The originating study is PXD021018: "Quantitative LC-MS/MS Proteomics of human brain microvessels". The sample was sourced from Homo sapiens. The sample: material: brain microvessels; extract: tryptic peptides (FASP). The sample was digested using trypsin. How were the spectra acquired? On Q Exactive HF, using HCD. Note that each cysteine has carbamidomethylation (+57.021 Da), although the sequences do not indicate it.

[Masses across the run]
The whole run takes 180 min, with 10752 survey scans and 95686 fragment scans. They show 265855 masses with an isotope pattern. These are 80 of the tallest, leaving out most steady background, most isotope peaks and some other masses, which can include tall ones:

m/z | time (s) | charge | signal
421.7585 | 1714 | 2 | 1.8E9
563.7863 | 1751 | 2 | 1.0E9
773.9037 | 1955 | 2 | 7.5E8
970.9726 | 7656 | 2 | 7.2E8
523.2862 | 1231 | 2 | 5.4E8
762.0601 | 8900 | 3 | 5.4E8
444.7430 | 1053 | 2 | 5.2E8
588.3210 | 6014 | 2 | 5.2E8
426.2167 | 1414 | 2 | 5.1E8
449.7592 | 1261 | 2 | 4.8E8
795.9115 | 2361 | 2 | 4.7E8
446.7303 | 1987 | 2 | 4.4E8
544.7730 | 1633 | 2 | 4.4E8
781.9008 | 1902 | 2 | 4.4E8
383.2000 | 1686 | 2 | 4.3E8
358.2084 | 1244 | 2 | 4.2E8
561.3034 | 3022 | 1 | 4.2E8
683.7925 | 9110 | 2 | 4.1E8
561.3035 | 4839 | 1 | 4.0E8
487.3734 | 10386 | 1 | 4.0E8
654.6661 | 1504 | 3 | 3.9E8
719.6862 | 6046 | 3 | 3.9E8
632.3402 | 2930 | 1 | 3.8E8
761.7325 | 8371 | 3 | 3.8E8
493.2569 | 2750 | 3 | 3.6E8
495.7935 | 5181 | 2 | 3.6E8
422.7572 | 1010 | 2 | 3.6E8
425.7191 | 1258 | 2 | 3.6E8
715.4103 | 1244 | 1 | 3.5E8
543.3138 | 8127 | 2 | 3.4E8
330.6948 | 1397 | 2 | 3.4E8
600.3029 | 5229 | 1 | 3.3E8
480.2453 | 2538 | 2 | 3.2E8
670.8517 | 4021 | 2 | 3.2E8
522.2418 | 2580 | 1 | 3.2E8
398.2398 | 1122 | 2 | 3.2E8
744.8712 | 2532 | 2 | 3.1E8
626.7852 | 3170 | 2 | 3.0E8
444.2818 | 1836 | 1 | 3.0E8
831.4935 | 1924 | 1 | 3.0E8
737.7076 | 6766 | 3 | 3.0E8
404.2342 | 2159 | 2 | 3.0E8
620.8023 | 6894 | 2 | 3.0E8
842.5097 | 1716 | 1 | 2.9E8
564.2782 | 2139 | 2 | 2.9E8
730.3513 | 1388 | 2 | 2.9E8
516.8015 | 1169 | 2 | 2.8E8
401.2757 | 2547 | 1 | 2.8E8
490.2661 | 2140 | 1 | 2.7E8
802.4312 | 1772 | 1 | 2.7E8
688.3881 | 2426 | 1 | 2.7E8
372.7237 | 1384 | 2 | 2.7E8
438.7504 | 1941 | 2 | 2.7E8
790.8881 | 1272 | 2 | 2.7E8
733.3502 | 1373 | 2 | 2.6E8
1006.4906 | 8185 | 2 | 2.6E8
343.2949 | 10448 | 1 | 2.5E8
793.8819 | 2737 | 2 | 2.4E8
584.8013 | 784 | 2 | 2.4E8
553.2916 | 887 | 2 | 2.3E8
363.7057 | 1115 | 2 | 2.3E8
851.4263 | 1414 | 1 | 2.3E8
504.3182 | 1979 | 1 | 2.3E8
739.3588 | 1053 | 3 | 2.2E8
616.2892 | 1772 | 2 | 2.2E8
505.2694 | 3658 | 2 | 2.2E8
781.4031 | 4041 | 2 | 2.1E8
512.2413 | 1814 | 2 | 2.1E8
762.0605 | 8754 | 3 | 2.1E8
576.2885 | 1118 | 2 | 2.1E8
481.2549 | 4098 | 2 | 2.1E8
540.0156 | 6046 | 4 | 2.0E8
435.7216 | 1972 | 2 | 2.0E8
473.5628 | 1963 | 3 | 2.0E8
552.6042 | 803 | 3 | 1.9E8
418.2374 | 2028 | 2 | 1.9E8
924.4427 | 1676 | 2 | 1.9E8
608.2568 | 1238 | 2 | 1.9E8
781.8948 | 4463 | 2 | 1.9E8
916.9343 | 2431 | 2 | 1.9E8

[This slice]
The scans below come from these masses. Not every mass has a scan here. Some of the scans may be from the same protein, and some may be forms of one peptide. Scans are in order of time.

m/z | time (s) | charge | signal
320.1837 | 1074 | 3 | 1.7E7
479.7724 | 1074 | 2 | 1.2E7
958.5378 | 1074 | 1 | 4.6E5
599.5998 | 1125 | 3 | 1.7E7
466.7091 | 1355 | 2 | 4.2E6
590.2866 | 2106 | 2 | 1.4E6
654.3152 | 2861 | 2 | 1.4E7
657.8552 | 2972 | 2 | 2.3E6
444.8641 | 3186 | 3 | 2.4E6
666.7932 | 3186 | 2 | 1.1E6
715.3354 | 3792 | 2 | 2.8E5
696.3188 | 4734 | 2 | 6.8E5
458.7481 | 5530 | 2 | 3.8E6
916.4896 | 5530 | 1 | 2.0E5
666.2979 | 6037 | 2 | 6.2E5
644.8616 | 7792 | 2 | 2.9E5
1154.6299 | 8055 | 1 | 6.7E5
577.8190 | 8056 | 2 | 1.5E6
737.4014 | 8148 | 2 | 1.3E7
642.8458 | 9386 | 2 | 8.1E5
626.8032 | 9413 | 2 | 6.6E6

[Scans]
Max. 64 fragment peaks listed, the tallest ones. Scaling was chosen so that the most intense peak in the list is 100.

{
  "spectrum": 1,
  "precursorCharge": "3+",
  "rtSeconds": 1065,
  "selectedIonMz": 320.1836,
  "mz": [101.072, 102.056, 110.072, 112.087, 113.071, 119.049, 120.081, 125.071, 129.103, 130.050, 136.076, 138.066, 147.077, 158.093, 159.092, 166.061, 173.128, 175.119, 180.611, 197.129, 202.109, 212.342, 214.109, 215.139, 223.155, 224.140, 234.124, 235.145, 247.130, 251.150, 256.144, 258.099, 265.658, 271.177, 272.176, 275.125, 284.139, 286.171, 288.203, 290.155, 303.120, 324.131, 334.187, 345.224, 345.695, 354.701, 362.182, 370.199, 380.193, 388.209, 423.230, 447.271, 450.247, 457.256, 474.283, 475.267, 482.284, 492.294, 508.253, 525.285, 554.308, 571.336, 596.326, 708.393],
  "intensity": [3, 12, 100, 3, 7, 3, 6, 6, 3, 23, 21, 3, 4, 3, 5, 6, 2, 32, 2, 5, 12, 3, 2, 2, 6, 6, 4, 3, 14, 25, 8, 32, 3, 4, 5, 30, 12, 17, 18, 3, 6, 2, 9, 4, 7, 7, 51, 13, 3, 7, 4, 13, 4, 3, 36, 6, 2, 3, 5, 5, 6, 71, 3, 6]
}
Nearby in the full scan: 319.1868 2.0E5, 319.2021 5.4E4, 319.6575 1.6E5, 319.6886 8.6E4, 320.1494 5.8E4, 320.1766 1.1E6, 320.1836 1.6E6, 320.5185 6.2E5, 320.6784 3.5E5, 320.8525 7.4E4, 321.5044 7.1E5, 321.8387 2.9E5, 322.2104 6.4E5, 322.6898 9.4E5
Candidate: IHHPWIR
ID confidence: 99%
Source protein: Alpha-crystallin B chain (CRYAB, P02511)
What each peak is:
- immonium H, 110.072
- y4, 571.336
- y3, 474.283
- y1, 175.119
- int HH, 275.125
- b2, 251.150
- y2, 288.203
- y4 2+, 286.171
- int HH-CO, 247.130
- b3-H2O, 370.199
- int PW, 284.139
- int PW-CO, 256.144
- b3, 388.209
- y5 2+, 354.701
- a2, 223.155
- y5, 708.393
- y4-NH3, 554.308
- immonium W, 159.092
- y2-NH3, 271.177
- y6 2+, 423.230
- y1-NH3, 158.093
- y3-NH3, 457.256
- immonium R-NH3, 112.087

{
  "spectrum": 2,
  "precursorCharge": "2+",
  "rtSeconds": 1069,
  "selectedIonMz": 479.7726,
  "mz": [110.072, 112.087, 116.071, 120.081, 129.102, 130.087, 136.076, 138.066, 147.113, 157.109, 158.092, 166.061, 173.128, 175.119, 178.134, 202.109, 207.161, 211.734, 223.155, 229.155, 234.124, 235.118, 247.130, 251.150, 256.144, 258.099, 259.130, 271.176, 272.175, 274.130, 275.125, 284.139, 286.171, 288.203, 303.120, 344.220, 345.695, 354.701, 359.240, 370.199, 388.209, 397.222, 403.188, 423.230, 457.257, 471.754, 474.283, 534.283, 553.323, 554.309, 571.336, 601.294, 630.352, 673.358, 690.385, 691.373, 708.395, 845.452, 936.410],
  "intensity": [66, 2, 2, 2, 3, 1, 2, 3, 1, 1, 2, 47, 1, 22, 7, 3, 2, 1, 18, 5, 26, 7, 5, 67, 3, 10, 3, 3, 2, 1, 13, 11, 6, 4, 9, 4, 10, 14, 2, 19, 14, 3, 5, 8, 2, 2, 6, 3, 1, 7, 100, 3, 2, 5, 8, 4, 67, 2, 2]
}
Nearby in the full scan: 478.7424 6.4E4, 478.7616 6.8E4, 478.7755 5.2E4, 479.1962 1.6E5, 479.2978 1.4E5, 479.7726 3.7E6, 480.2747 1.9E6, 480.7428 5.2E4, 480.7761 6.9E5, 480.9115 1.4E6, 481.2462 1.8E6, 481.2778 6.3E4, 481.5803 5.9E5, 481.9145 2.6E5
The same neutral mass as scan 1, at another charge and at about the same time. The peaks in common include that scan's y1, y2, y3, y4, y4 2+, y5, y5 2+ and y6 2+.
Candidate: IHHPWIR
ID confidence: 99%
Source protein: Alpha-crystallin B chain (CRYAB, P02511)
What each peak is:
- y4, 571.336
- b2, 251.150
- y5, 708.395
- immonium H, 110.072
- y1, 175.119
- b3-H2O, 370.199
- a2, 223.155
- b3, 388.209
- y5 2+, 354.701
- int HH, 275.125
- int PW, 284.139
- y6 2+, 423.230
- int HP, 235.118
- y4-NH3, 554.309
- y3, 474.283
- y4 2+, 286.171
- int HH-CO, 247.130
- y5-NH3, 691.373
- y2, 288.203
- int PWI, 397.222
- int PW-CO, 256.144
- y2-NH3, 271.176
- int HPWI, 534.283
- immonium R-NH3, 112.087
- y3-NH3, 457.257
- y1-NH3, 158.092
- y6, 845.452
- y1-H2O, 157.109
- y4-H2O, 553.323

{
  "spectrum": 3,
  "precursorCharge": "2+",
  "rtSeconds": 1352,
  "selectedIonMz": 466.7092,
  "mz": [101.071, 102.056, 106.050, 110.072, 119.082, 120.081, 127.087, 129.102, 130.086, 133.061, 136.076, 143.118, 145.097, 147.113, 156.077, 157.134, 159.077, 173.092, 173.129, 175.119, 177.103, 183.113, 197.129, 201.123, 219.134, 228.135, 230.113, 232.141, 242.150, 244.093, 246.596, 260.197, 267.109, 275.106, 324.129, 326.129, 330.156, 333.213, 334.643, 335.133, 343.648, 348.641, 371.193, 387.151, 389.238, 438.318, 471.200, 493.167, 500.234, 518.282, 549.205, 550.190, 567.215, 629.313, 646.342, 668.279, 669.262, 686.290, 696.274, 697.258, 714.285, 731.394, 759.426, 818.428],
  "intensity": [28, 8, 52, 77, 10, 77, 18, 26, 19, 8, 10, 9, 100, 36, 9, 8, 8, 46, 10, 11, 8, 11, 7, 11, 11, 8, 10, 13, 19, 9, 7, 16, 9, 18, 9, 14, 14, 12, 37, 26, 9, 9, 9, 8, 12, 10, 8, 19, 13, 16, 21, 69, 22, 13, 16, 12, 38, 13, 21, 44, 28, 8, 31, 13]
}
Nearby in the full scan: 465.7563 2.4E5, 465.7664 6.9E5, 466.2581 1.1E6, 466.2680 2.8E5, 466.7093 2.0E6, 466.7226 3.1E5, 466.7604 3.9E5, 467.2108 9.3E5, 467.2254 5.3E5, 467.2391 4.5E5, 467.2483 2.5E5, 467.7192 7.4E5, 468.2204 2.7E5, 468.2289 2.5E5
Candidate: QDEHGFIS
ID confidence: 95%
Source protein: Alpha-crystallin B chain (CRYAB, P02511)
What each peak is:
- immonium H, 110.072
- immonium F, 120.081
- b5-NH3, 550.190
- y1, 106.050
- b6-NH3, 697.258
- b6, 714.285
- a1, 101.071
- b5, 567.215
- b6-H2O, 696.274
- b5-H2O, 549.205
- b4-NH3, 493.167
- b5-H2O 2+, 275.106
- a6, 686.290
- y2, 219.134
- y2-H2O, 201.123
- int EHG, 324.129
- b6-H2O 2+, 348.641
- int EH, 267.109
- b2, 244.093
- immonium E, 102.056
- int EHGF, 471.200
- b4-H2O 2+, 246.596

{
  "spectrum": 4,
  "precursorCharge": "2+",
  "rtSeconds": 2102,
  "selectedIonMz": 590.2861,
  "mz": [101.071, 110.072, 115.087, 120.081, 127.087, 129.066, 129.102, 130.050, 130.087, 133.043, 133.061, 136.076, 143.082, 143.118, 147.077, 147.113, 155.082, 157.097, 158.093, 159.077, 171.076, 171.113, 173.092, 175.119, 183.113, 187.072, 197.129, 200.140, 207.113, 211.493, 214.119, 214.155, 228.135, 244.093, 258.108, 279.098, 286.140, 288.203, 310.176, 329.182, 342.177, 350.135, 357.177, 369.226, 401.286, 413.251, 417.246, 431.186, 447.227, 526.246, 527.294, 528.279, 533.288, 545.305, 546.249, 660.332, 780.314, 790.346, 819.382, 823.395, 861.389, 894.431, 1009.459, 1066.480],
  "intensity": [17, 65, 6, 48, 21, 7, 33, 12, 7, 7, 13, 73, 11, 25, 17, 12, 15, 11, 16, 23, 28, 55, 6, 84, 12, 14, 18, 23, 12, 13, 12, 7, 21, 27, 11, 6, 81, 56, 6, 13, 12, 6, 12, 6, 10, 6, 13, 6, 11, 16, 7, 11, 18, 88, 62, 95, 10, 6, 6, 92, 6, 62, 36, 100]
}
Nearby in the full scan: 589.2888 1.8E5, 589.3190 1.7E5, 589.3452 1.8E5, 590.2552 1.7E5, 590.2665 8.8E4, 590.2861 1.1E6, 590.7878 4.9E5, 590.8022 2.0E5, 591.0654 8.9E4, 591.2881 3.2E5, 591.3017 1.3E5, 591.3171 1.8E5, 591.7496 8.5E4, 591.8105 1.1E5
Candidate: LGDAYDQEIR
ID confidence: 99%
Source protein: Neurofilament medium polypeptide (NEFM, P07197)
What each peak is:
- y9, 1066.480
- y5, 660.332
- y6, 823.395
- y4, 545.305
- y1, 175.119
- b3, 286.140
- immonium Y, 136.076
- y7, 894.431
- y2, 288.203
- b2, 171.113
- y8, 1009.459
- int DQ, 244.093
- a2, 143.118
- int DA-CO, 159.077
- immonium Q, 101.071
- y1-NH3, 158.093
- int DA, 187.072
- a4, 329.182
- y3, 417.246
- b4, 357.177
- y4-NH3, 528.279
- int QE, 258.108
- y4-H2O, 527.294
- int YD, 279.098
- int DAY, 350.135

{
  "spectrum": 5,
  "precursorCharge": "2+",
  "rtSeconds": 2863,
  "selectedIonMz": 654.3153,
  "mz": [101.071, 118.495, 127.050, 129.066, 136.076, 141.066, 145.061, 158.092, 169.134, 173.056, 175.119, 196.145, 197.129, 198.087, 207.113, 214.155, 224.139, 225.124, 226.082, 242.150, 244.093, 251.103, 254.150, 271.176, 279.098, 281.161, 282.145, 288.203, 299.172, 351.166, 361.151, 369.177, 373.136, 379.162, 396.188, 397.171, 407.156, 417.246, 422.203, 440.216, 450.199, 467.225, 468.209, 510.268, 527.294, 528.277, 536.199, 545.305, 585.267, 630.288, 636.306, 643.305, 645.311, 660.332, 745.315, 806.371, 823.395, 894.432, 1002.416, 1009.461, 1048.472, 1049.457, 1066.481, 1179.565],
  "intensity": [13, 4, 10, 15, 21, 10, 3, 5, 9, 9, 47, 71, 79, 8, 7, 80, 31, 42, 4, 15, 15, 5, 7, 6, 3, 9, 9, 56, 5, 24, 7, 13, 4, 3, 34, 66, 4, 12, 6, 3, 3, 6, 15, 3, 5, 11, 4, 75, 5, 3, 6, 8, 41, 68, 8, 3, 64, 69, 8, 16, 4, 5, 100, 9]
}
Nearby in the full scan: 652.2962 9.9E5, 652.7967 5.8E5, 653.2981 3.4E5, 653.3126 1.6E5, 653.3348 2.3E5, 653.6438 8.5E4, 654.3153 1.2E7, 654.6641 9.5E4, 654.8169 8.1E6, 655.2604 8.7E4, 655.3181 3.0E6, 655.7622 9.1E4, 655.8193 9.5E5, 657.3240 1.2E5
Against scan 4, this peptide measures about 128.06 Da heavier. Shared peaks include scan 4's y2, y3, y4, y5, y6, y7, y8 and y9. Shifted by that mass: that scan's b2 to 299.172 (b3 here).
Candidate: QLGDAYDQEIR
ID confidence: 99%
Source protein: Neurofilament medium polypeptide (NEFM, P07197)
What each peak is:
- y9, 1066.481
- a2, 214.155
- y4, 545.305
- y7, 894.432
- y5, 660.332
- b4-NH3, 397.171
- y6, 823.395
- y2, 288.203
- y1, 175.119
- b2-NH3, 225.124
- precursor-H2O 2+, 645.311
- b4-H2O, 396.188
- b2-H2O, 224.139
- immonium Y, 136.076
- y8, 1009.461
- b2, 242.150
- int DQ, 244.093
- b5-NH3, 468.209
- a1, 101.071
- y3, 417.246
- y4-NH3, 528.277
- y10, 1179.565
- b3-NH3, 282.145
- int GD, 173.056
- b3-H2O, 281.161
- b7-H2O, 745.315
- y5-NH3, 643.305
- b9-H2O, 1002.416
- a3, 271.176
- b5-H2O, 467.225
- y4-H2O, 527.294
- y1-NH3, 158.092
- int YD-CO, 251.103
- b3, 299.172
- y9-NH3, 1049.457
- y9-H2O, 1048.472
- int DQE, 373.136
- int YDQ, 407.156
- int YDQE, 536.199
- int YD, 279.098
- int GD-CO, 145.061
- y6-NH3, 806.371
- b6-H2O, 630.288

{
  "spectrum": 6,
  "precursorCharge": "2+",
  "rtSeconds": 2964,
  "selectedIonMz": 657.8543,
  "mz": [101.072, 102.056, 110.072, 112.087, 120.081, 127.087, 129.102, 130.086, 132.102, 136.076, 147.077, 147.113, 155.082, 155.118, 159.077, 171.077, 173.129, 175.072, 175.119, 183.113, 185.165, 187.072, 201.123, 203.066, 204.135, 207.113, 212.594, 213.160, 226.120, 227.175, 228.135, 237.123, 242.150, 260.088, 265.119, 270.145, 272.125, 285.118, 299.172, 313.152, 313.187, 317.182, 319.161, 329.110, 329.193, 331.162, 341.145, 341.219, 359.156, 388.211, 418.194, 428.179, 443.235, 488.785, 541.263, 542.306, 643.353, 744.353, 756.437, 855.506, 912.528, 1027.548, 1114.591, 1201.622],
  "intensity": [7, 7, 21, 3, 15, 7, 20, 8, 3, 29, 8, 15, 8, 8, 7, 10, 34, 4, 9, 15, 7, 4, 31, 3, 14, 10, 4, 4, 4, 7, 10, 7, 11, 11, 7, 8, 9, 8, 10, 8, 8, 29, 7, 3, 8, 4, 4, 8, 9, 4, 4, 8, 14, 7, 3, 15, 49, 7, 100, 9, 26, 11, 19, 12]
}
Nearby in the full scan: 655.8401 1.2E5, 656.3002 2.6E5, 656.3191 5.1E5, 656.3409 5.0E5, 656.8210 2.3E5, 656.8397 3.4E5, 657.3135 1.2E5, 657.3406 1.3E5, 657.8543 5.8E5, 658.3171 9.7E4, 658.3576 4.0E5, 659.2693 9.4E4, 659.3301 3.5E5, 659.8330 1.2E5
Candidate: LSSDGVLTVNGPR
ID confidence: 99%
Source protein: Alpha-crystallin B chain (CRYAB, P02511)
What each peak is:
- y7, 756.437
- y6, 643.353
- a2, 173.129
- b2, 201.123
- y9, 912.528
- y11, 1114.591
- y5, 542.306
- b2-H2O, 183.113
- y4, 443.235
- y12, 1201.622
- int SDG, 260.088
- y10, 1027.548
- y8, 855.506
- y1, 175.119
- int SDGV, 359.156
- int DGV, 272.125
- b3-H2O, 270.145
- int GP, 155.082
- y3, 329.193
- int SS-CO, 147.077
- int GP-CO, 127.087
- int VL-CO, 185.165
- int VL, 213.160
- int SS, 175.072
- b6-H2O, 541.263
- int SD, 203.066
- immonium R-NH3, 112.087

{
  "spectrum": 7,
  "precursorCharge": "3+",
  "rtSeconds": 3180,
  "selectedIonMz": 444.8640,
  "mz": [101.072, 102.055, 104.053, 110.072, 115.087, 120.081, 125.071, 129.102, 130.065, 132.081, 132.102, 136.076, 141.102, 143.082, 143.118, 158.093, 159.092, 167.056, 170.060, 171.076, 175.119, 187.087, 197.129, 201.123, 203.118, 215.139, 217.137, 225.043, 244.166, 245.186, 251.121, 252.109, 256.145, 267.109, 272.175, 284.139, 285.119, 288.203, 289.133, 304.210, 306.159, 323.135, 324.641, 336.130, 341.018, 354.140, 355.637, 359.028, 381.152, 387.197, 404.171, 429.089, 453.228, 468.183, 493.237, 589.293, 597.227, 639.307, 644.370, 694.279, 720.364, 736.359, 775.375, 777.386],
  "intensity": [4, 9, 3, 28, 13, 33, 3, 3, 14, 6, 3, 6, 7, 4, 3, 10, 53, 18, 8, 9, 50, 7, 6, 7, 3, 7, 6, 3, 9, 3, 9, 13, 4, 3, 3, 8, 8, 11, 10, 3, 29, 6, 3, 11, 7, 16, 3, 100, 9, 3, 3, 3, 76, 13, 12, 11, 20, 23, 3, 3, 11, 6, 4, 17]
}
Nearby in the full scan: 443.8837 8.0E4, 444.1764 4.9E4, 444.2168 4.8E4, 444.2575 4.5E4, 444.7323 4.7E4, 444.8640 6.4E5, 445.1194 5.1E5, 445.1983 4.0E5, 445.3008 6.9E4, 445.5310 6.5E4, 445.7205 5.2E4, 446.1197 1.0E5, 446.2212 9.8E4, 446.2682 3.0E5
Candidate: SEHNEPWFMR
ID confidence: 99%
Source protein: Ganglioside-induced differentiation-associated protein 1 (GDAP1, Q8TB36)
What each peak is:
- y3, 453.228
- immonium W, 159.092
- y1, 175.119
- immonium F, 120.081
- y2, 306.159
- immonium H, 110.072
- y4, 639.307
- b5, 597.227
- b3, 354.140
- int HN, 252.109
- b4, 468.183
- b3-H2O, 336.130
- y2-NH3, 289.133
- y1-NH3, 158.093
- int EHN, 381.152
- immonium E, 102.055
- int PW, 284.139
- y5, 736.359
- int PW-CO, 256.145
- b6, 694.279
- immonium M, 104.053
- int EH, 267.109

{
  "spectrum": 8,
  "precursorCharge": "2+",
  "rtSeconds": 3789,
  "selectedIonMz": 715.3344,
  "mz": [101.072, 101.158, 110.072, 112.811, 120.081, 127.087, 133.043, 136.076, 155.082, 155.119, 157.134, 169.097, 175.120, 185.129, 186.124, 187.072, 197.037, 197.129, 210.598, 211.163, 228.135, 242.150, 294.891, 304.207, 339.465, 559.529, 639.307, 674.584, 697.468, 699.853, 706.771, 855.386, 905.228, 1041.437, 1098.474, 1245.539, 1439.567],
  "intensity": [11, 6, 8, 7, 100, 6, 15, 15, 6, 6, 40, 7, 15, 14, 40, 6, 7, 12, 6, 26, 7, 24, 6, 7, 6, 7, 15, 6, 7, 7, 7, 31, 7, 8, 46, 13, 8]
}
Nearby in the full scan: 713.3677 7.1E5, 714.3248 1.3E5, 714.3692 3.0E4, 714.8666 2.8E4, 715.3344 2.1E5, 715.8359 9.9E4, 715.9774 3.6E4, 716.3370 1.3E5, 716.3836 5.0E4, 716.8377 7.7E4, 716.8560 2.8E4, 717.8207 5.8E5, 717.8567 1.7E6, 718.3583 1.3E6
Candidate: IAFGGETDEATRY
ID confidence: 90%
Source protein: Aldehyde dehydrogenase family 3 member A2 (ALDH3A2, P51648)
What each peak is:
- immonium F, 120.081
- y10, 1098.474
- a2, 157.134
- y7, 855.386
- immonium Y, 136.076
- y5, 639.307
- b2, 185.129
- y11, 1245.539
- a3, 304.207
- int GE, 187.072

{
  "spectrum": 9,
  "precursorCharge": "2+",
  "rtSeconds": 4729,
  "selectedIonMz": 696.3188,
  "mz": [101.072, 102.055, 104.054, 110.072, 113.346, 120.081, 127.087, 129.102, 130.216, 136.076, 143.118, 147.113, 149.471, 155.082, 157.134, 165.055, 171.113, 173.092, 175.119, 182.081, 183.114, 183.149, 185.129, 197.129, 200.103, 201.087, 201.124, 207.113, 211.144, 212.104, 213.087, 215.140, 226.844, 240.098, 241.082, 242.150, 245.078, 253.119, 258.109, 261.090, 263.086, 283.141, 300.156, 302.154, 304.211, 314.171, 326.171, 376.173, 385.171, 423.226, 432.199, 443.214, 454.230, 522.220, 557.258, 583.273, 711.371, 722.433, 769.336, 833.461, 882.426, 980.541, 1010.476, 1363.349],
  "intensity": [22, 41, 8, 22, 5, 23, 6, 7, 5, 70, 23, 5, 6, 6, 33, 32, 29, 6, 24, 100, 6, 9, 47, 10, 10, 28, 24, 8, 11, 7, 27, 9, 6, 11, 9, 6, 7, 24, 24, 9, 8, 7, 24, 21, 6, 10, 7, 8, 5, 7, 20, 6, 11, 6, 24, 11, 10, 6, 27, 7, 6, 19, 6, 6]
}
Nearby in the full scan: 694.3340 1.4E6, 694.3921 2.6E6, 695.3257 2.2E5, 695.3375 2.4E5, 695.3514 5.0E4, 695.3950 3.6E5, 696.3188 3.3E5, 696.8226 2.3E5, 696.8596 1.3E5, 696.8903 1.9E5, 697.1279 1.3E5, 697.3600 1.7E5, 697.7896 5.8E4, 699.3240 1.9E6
Candidate: LAEENPDLQEAY
ID confidence: 99%
Source protein: Ganglioside-induced differentiation-associated protein 1 (GDAP1, Q8TB36)
What each peak is:
- y1, 182.081
- immonium Y, 136.076
- b2, 185.129
- immonium E, 102.055
- a2, 157.134
- b7, 769.336
- b5, 557.258
- y2, 253.119
- immonium Q, 101.072
- int PDLQE, 583.273
- int PDLQ, 454.230
- b3, 314.171
- int PDL, 326.171
- b8, 882.426
- b4, 443.214
- b9, 1010.476

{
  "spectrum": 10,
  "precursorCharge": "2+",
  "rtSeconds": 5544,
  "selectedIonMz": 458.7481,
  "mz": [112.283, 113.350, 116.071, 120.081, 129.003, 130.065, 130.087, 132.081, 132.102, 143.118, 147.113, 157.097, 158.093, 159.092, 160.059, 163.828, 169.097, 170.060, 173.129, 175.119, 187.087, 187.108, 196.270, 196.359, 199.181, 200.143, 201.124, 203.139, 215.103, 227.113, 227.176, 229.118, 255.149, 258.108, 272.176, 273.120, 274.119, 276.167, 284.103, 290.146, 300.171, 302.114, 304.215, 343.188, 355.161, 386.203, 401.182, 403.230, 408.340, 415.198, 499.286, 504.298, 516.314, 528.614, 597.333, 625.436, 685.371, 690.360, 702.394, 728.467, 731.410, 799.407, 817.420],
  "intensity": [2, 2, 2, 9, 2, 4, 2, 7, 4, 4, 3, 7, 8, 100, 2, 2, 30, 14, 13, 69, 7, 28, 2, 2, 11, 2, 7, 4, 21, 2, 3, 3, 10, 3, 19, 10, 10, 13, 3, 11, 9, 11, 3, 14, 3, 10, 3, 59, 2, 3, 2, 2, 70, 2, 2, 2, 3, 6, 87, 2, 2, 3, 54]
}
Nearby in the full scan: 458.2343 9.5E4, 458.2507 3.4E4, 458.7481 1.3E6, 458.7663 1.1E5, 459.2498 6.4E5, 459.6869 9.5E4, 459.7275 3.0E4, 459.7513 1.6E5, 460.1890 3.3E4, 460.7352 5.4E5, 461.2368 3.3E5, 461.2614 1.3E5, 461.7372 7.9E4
Candidate: VDWLDRL
ID confidence: 98%
Source protein: Phosphatidylinositol 3-kinase catalytic subunit type 3 (PIK3C3, Q8NEB9)
What each peak is:
- immonium W, 159.092
- y5, 702.394
- y4, 516.314
- y3, 403.230
- y6, 817.420
- a2, 187.108
- b2, 215.103
- int WL-CO, 272.176
- y5-NH3 2+, 343.188
- int DW, 302.114
- int DW-CO, 274.119
- y3-NH3, 386.203
- int WL, 300.171
- int LD-CO, 201.124
- y1, 132.102
- int DWL, 415.198
- y6-H2O, 799.407
- int LD, 229.118
- b3, 401.182
- y5-NH3, 685.371
- y4-NH3, 499.286

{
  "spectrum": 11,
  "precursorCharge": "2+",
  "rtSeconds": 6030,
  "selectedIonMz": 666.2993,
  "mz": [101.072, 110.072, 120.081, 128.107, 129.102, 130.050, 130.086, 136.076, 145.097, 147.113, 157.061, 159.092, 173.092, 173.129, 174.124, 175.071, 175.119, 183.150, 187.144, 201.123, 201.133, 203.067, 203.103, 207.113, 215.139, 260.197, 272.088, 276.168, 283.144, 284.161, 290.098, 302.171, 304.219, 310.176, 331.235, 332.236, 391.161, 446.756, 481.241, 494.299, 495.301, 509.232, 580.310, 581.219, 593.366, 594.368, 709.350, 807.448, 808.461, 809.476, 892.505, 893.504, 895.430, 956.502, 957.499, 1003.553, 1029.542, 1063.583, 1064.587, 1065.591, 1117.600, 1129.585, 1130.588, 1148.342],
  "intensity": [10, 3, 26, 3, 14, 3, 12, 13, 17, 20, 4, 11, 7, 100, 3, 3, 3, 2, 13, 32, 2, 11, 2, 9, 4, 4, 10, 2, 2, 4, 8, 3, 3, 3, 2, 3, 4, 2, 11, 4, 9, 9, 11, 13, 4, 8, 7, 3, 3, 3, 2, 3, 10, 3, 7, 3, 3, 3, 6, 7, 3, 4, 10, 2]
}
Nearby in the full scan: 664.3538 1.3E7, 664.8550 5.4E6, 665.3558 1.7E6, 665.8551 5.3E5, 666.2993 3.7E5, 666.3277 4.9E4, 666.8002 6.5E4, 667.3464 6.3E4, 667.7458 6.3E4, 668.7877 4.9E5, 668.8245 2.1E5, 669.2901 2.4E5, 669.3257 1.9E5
Candidate: SDSFWEVGNYK
ID confidence: 99%
Source protein: Protein kinase C and casein kinase substrate in neurons protein 2 (PACSIN2, Q9UNF0)
What each peak is:
- immonium F, 120.081
- y1, 147.113
- y1-H2O, 129.102
- immonium Y, 136.076
- y1-NH3, 130.086
- y4, 481.241
- b2, 203.067
- immonium W, 159.092
- y5, 580.310
- y7, 895.430
- b3-H2O, 272.088
- b3, 290.098
- y6, 709.350
- y2, 310.176
- a2, 175.071

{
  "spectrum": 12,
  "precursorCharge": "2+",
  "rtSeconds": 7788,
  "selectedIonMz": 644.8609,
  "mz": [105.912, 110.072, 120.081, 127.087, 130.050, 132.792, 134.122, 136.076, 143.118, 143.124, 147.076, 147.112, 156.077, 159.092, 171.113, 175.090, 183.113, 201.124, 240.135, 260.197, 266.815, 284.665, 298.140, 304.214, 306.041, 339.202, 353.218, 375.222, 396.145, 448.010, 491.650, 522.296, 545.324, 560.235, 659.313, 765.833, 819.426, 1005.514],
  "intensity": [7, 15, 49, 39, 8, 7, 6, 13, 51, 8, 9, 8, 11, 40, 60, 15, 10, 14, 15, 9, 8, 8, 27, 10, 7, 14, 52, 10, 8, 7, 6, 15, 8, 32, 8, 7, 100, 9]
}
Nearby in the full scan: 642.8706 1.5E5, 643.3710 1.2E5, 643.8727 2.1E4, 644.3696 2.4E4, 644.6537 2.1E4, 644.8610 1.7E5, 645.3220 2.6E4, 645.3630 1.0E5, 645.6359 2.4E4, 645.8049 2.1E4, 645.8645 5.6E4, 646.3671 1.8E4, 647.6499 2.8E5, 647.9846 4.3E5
Candidate: AVISVPAEFDLK
ID confidence: 99%
Source protein: Heat shock 70 kDa protein 13 (HSPA13, P48723)
What each peak is:
- y7, 819.426
- b2, 171.113
- b4-H2O, 353.218
- a2, 143.118
- immonium F, 120.081
- int PAEFD, 560.235
- int PAE, 298.140
- y4, 522.296
- int IS, 201.124
- int IS-H2O, 183.113
- y3, 375.222
- y9, 1005.514
- y2, 260.197
- y1, 147.112

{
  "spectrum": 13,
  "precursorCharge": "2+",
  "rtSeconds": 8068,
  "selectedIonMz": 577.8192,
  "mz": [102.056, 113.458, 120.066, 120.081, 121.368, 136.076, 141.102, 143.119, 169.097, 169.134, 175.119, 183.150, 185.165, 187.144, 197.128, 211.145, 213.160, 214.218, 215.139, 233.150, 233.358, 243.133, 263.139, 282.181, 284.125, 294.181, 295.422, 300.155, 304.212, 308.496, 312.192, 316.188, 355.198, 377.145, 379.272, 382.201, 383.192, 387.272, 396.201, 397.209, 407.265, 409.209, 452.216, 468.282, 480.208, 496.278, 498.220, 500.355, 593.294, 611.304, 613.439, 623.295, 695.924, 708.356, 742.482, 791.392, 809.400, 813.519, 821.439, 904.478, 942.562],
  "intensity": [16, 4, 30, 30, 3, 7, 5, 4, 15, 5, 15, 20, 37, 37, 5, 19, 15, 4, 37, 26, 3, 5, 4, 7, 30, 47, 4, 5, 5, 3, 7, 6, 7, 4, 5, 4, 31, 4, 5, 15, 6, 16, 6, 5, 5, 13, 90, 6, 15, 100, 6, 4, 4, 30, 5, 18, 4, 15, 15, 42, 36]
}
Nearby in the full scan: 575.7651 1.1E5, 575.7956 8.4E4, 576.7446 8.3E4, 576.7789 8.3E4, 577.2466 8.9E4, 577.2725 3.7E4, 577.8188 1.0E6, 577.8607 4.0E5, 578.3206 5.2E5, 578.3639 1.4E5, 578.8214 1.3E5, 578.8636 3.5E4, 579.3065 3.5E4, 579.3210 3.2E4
Candidate: IPADVDPLTIT
ID confidence: 99%
Source protein: Alpha-crystallin B chain (CRYAB, P02511)
What each peak is:
- b6, 611.304
- int PADVD, 498.220
- int PLT-H2O, 294.181
- b9-H2O, 904.478
- y2-H2O, 215.139
- int PADV, 383.192
- int PAD, 284.125
- y1, 120.066
- b7, 708.356
- y2, 233.150
- a2, 183.150
- b2, 211.145
- y1-H2O, 102.056
- b4, 397.209
- b6-H2O, 593.294
- int PA, 169.097
- b8, 821.439
- b5, 496.278
- int PLT, 312.192
- b3, 282.181
- y3-H2O, 316.188
- a5, 468.282
- int PA-CO, 141.102

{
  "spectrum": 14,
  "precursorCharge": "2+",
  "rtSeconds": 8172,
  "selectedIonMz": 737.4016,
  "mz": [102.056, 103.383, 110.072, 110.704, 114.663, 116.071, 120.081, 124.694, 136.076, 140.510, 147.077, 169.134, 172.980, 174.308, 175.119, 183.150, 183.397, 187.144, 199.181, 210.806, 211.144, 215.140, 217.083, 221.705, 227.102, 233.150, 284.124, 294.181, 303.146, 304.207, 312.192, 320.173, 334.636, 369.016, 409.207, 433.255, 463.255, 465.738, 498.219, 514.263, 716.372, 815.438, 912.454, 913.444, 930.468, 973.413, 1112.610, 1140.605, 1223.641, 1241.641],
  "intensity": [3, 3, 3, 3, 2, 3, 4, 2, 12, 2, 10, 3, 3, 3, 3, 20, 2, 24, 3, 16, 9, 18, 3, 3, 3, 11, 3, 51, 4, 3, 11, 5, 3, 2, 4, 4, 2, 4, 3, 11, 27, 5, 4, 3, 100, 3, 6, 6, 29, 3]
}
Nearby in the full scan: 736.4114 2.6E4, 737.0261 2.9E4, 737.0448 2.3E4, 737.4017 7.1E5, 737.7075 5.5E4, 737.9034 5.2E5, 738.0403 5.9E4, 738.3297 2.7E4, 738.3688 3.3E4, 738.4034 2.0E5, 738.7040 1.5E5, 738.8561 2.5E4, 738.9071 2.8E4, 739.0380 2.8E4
Relative to scan 13, the neutral mass is about 319.16 Da heavier. Recurring here: scan 13's y2. Shifted by that mass: scan 13's b4 to 716.372 (b6 here), b5 to 815.438 (b7 here), b6 to 930.468 (b8 here), b8 to 1140.605 (b10 here).
Candidate: YRIPADVDPLTIT
ID confidence: 99%
Source protein: Alpha-crystallin B chain (CRYAB, P02511)
What each peak is:
- b8, 930.468
- int PLT-H2O, 294.181
- b11-H2O, 1223.641
- b6, 716.372
- int IP-CO, 183.150
- y2-H2O, 215.140
- immonium Y, 136.076
- b9 2+, 514.263
- int PLT, 312.192
- y2, 233.150
- int IP, 211.144
- a10, 1112.610
- b10, 1140.605
- b7, 815.438
- b2, 320.173
- b8 2+, 465.738
- b8-H2O, 912.454
- b2-NH3, 303.146
- b3, 433.255
- b11, 1241.641
- int PADVD, 498.219
- b8-NH3, 913.444
- int PAD, 284.124
- y1-H2O, 102.056

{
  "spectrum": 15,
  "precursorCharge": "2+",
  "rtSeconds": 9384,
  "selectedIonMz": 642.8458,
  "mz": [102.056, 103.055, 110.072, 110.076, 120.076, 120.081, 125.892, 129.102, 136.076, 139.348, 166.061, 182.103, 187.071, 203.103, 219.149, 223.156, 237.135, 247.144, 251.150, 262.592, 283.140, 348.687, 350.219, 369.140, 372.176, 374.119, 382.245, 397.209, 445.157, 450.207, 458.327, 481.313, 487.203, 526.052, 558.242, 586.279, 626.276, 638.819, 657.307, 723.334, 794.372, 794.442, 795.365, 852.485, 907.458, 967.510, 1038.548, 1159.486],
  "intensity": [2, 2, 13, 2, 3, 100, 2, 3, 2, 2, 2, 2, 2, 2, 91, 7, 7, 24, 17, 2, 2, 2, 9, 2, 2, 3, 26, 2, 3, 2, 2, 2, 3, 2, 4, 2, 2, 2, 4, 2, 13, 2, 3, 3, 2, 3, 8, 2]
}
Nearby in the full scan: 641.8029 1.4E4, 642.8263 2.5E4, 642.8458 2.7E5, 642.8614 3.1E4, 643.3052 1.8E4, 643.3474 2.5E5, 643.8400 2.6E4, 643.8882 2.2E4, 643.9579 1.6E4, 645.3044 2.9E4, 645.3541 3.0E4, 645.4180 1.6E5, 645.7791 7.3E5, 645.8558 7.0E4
Candidate: FVADEELVHLL
ID confidence: 99%
Source protein: Vacuolar protein sorting-associated protein 51 homolog (VPS51, Q9UID3)
What each peak is:
- immonium F, 120.081
- a2, 219.149
- y3, 382.245
- b2, 247.144
- int HL, 251.150
- immonium H, 110.072
- int LVH, 350.219
- y9, 1038.548
- int VH, 237.135
- int HL-CO, 223.156
- int ADEE, 445.157
- int DEE, 374.119
- y7, 852.485
- int DEEL, 487.203
- y8, 967.510
- y4, 481.313
- int EEL, 372.176
- immonium E, 102.056
- int AD, 187.071

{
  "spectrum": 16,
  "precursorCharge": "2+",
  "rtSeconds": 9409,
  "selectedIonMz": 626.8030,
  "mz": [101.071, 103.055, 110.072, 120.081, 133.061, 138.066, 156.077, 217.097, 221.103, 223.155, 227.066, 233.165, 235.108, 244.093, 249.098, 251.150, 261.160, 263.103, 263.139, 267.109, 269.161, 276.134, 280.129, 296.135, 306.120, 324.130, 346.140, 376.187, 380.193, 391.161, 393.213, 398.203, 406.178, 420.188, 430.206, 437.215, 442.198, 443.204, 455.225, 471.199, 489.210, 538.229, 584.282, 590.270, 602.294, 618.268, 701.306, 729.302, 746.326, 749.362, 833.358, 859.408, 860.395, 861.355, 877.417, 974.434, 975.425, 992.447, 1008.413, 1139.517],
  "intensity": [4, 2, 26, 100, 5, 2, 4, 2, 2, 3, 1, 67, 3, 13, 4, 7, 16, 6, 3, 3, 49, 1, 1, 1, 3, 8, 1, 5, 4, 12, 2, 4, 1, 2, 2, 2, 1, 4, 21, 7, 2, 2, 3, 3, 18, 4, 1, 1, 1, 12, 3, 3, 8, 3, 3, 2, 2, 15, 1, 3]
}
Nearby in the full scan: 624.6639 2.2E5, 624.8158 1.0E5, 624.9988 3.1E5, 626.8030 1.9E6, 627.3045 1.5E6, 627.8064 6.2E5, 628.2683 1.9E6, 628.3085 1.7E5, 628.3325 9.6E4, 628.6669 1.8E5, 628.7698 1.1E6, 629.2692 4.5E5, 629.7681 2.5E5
Candidate: LFDQFFGEHL
ID confidence: 99%
Source protein: Alpha-crystallin B chain (CRYAB, P02511)
What each peak is:
- immonium F, 120.081
- a2, 233.165
- y2, 269.161
- immonium H, 110.072
- y4, 455.225
- y5, 602.294
- b2, 261.160
- y8, 992.447
- int DQ, 244.093
- y6, 749.362
- int FDQ, 391.161
- int GEH, 324.130
- y7-NH3, 860.395
- y2-H2O, 251.150
- int FGEH, 471.199
- int FD, 263.103
- b3, 376.187
- immonium Q, 101.071
- y3, 398.203
- y3-H2O, 380.193
- int EH-H2O, 249.098
- y9, 1139.517
- int FD-CO, 235.108
- y7-H2O, 859.408
- y7, 877.417
- int EH, 267.109
- int GEH-H2O, 306.120
- y5-H2O, 584.282
- int FDQF, 538.229
- y8-H2O, 974.434
- y4-H2O, 437.215
- y8-NH3, 975.425
- y7-H2O 2+, 430.206
- int QF, 276.134

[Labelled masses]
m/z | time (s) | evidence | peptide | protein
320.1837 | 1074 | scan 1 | IHHPWIR | CRYAB
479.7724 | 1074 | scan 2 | IHHPWIR | CRYAB
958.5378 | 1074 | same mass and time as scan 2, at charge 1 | IHHPWIR | CRYAB
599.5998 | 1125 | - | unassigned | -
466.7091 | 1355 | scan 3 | QDEHGFIS | CRYAB
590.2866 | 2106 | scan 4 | LGDAYDQEIR | NEFM
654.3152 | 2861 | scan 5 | QLGDAYDQEIR | NEFM
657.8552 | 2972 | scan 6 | LSSDGVLTVNGPR | CRYAB
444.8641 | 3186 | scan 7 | SEHNEPWFMR | GDAP1
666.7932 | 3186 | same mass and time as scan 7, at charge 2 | SEHNEPWFMR | GDAP1
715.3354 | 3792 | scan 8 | IAFGGETDEATRY | ALDH3A2
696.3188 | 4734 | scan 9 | LAEENPDLQEAY | GDAP1
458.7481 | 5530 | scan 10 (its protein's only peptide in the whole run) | VDWLDRL | PIK3C3 (rests on one peptide)
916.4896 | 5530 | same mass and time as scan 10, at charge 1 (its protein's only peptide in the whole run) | VDWLDRL | PIK3C3 (rests on one peptide)
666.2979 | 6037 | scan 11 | SDSFWEVGNYK | PACSIN2
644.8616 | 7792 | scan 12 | AVISVPAEFDLK | HSPA13
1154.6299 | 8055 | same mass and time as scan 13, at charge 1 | IPADVDPLTIT | CRYAB
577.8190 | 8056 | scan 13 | IPADVDPLTIT | CRYAB
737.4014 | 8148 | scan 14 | YRIPADVDPLTIT | CRYAB
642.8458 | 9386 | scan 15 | FVADEELVHLL | VPS51
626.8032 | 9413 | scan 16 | LFDQFFGEHL | CRYAB

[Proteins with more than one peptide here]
- Scans 1, 2, 3, 6, 13, 14 and 16: 6 peptides of Alpha-crystallin B chain (CRYAB, P02511). These scans cover residues 5-11, 23-32, 108-115, 122-134 and 137-149 of its 175 residues.
- Scans 4 and 5: 2 peptides of Neurofilament medium polypeptide (NEFM, P07197). These scans cover residues 145-155 of its 916 residues.
- Scans 7 and 9: 2 peptides of Ganglioside-induced differentiation-associated protein 1 (GDAP1, Q8TB36). These scans cover residues 61-70 and 174-185 of its 358 residues.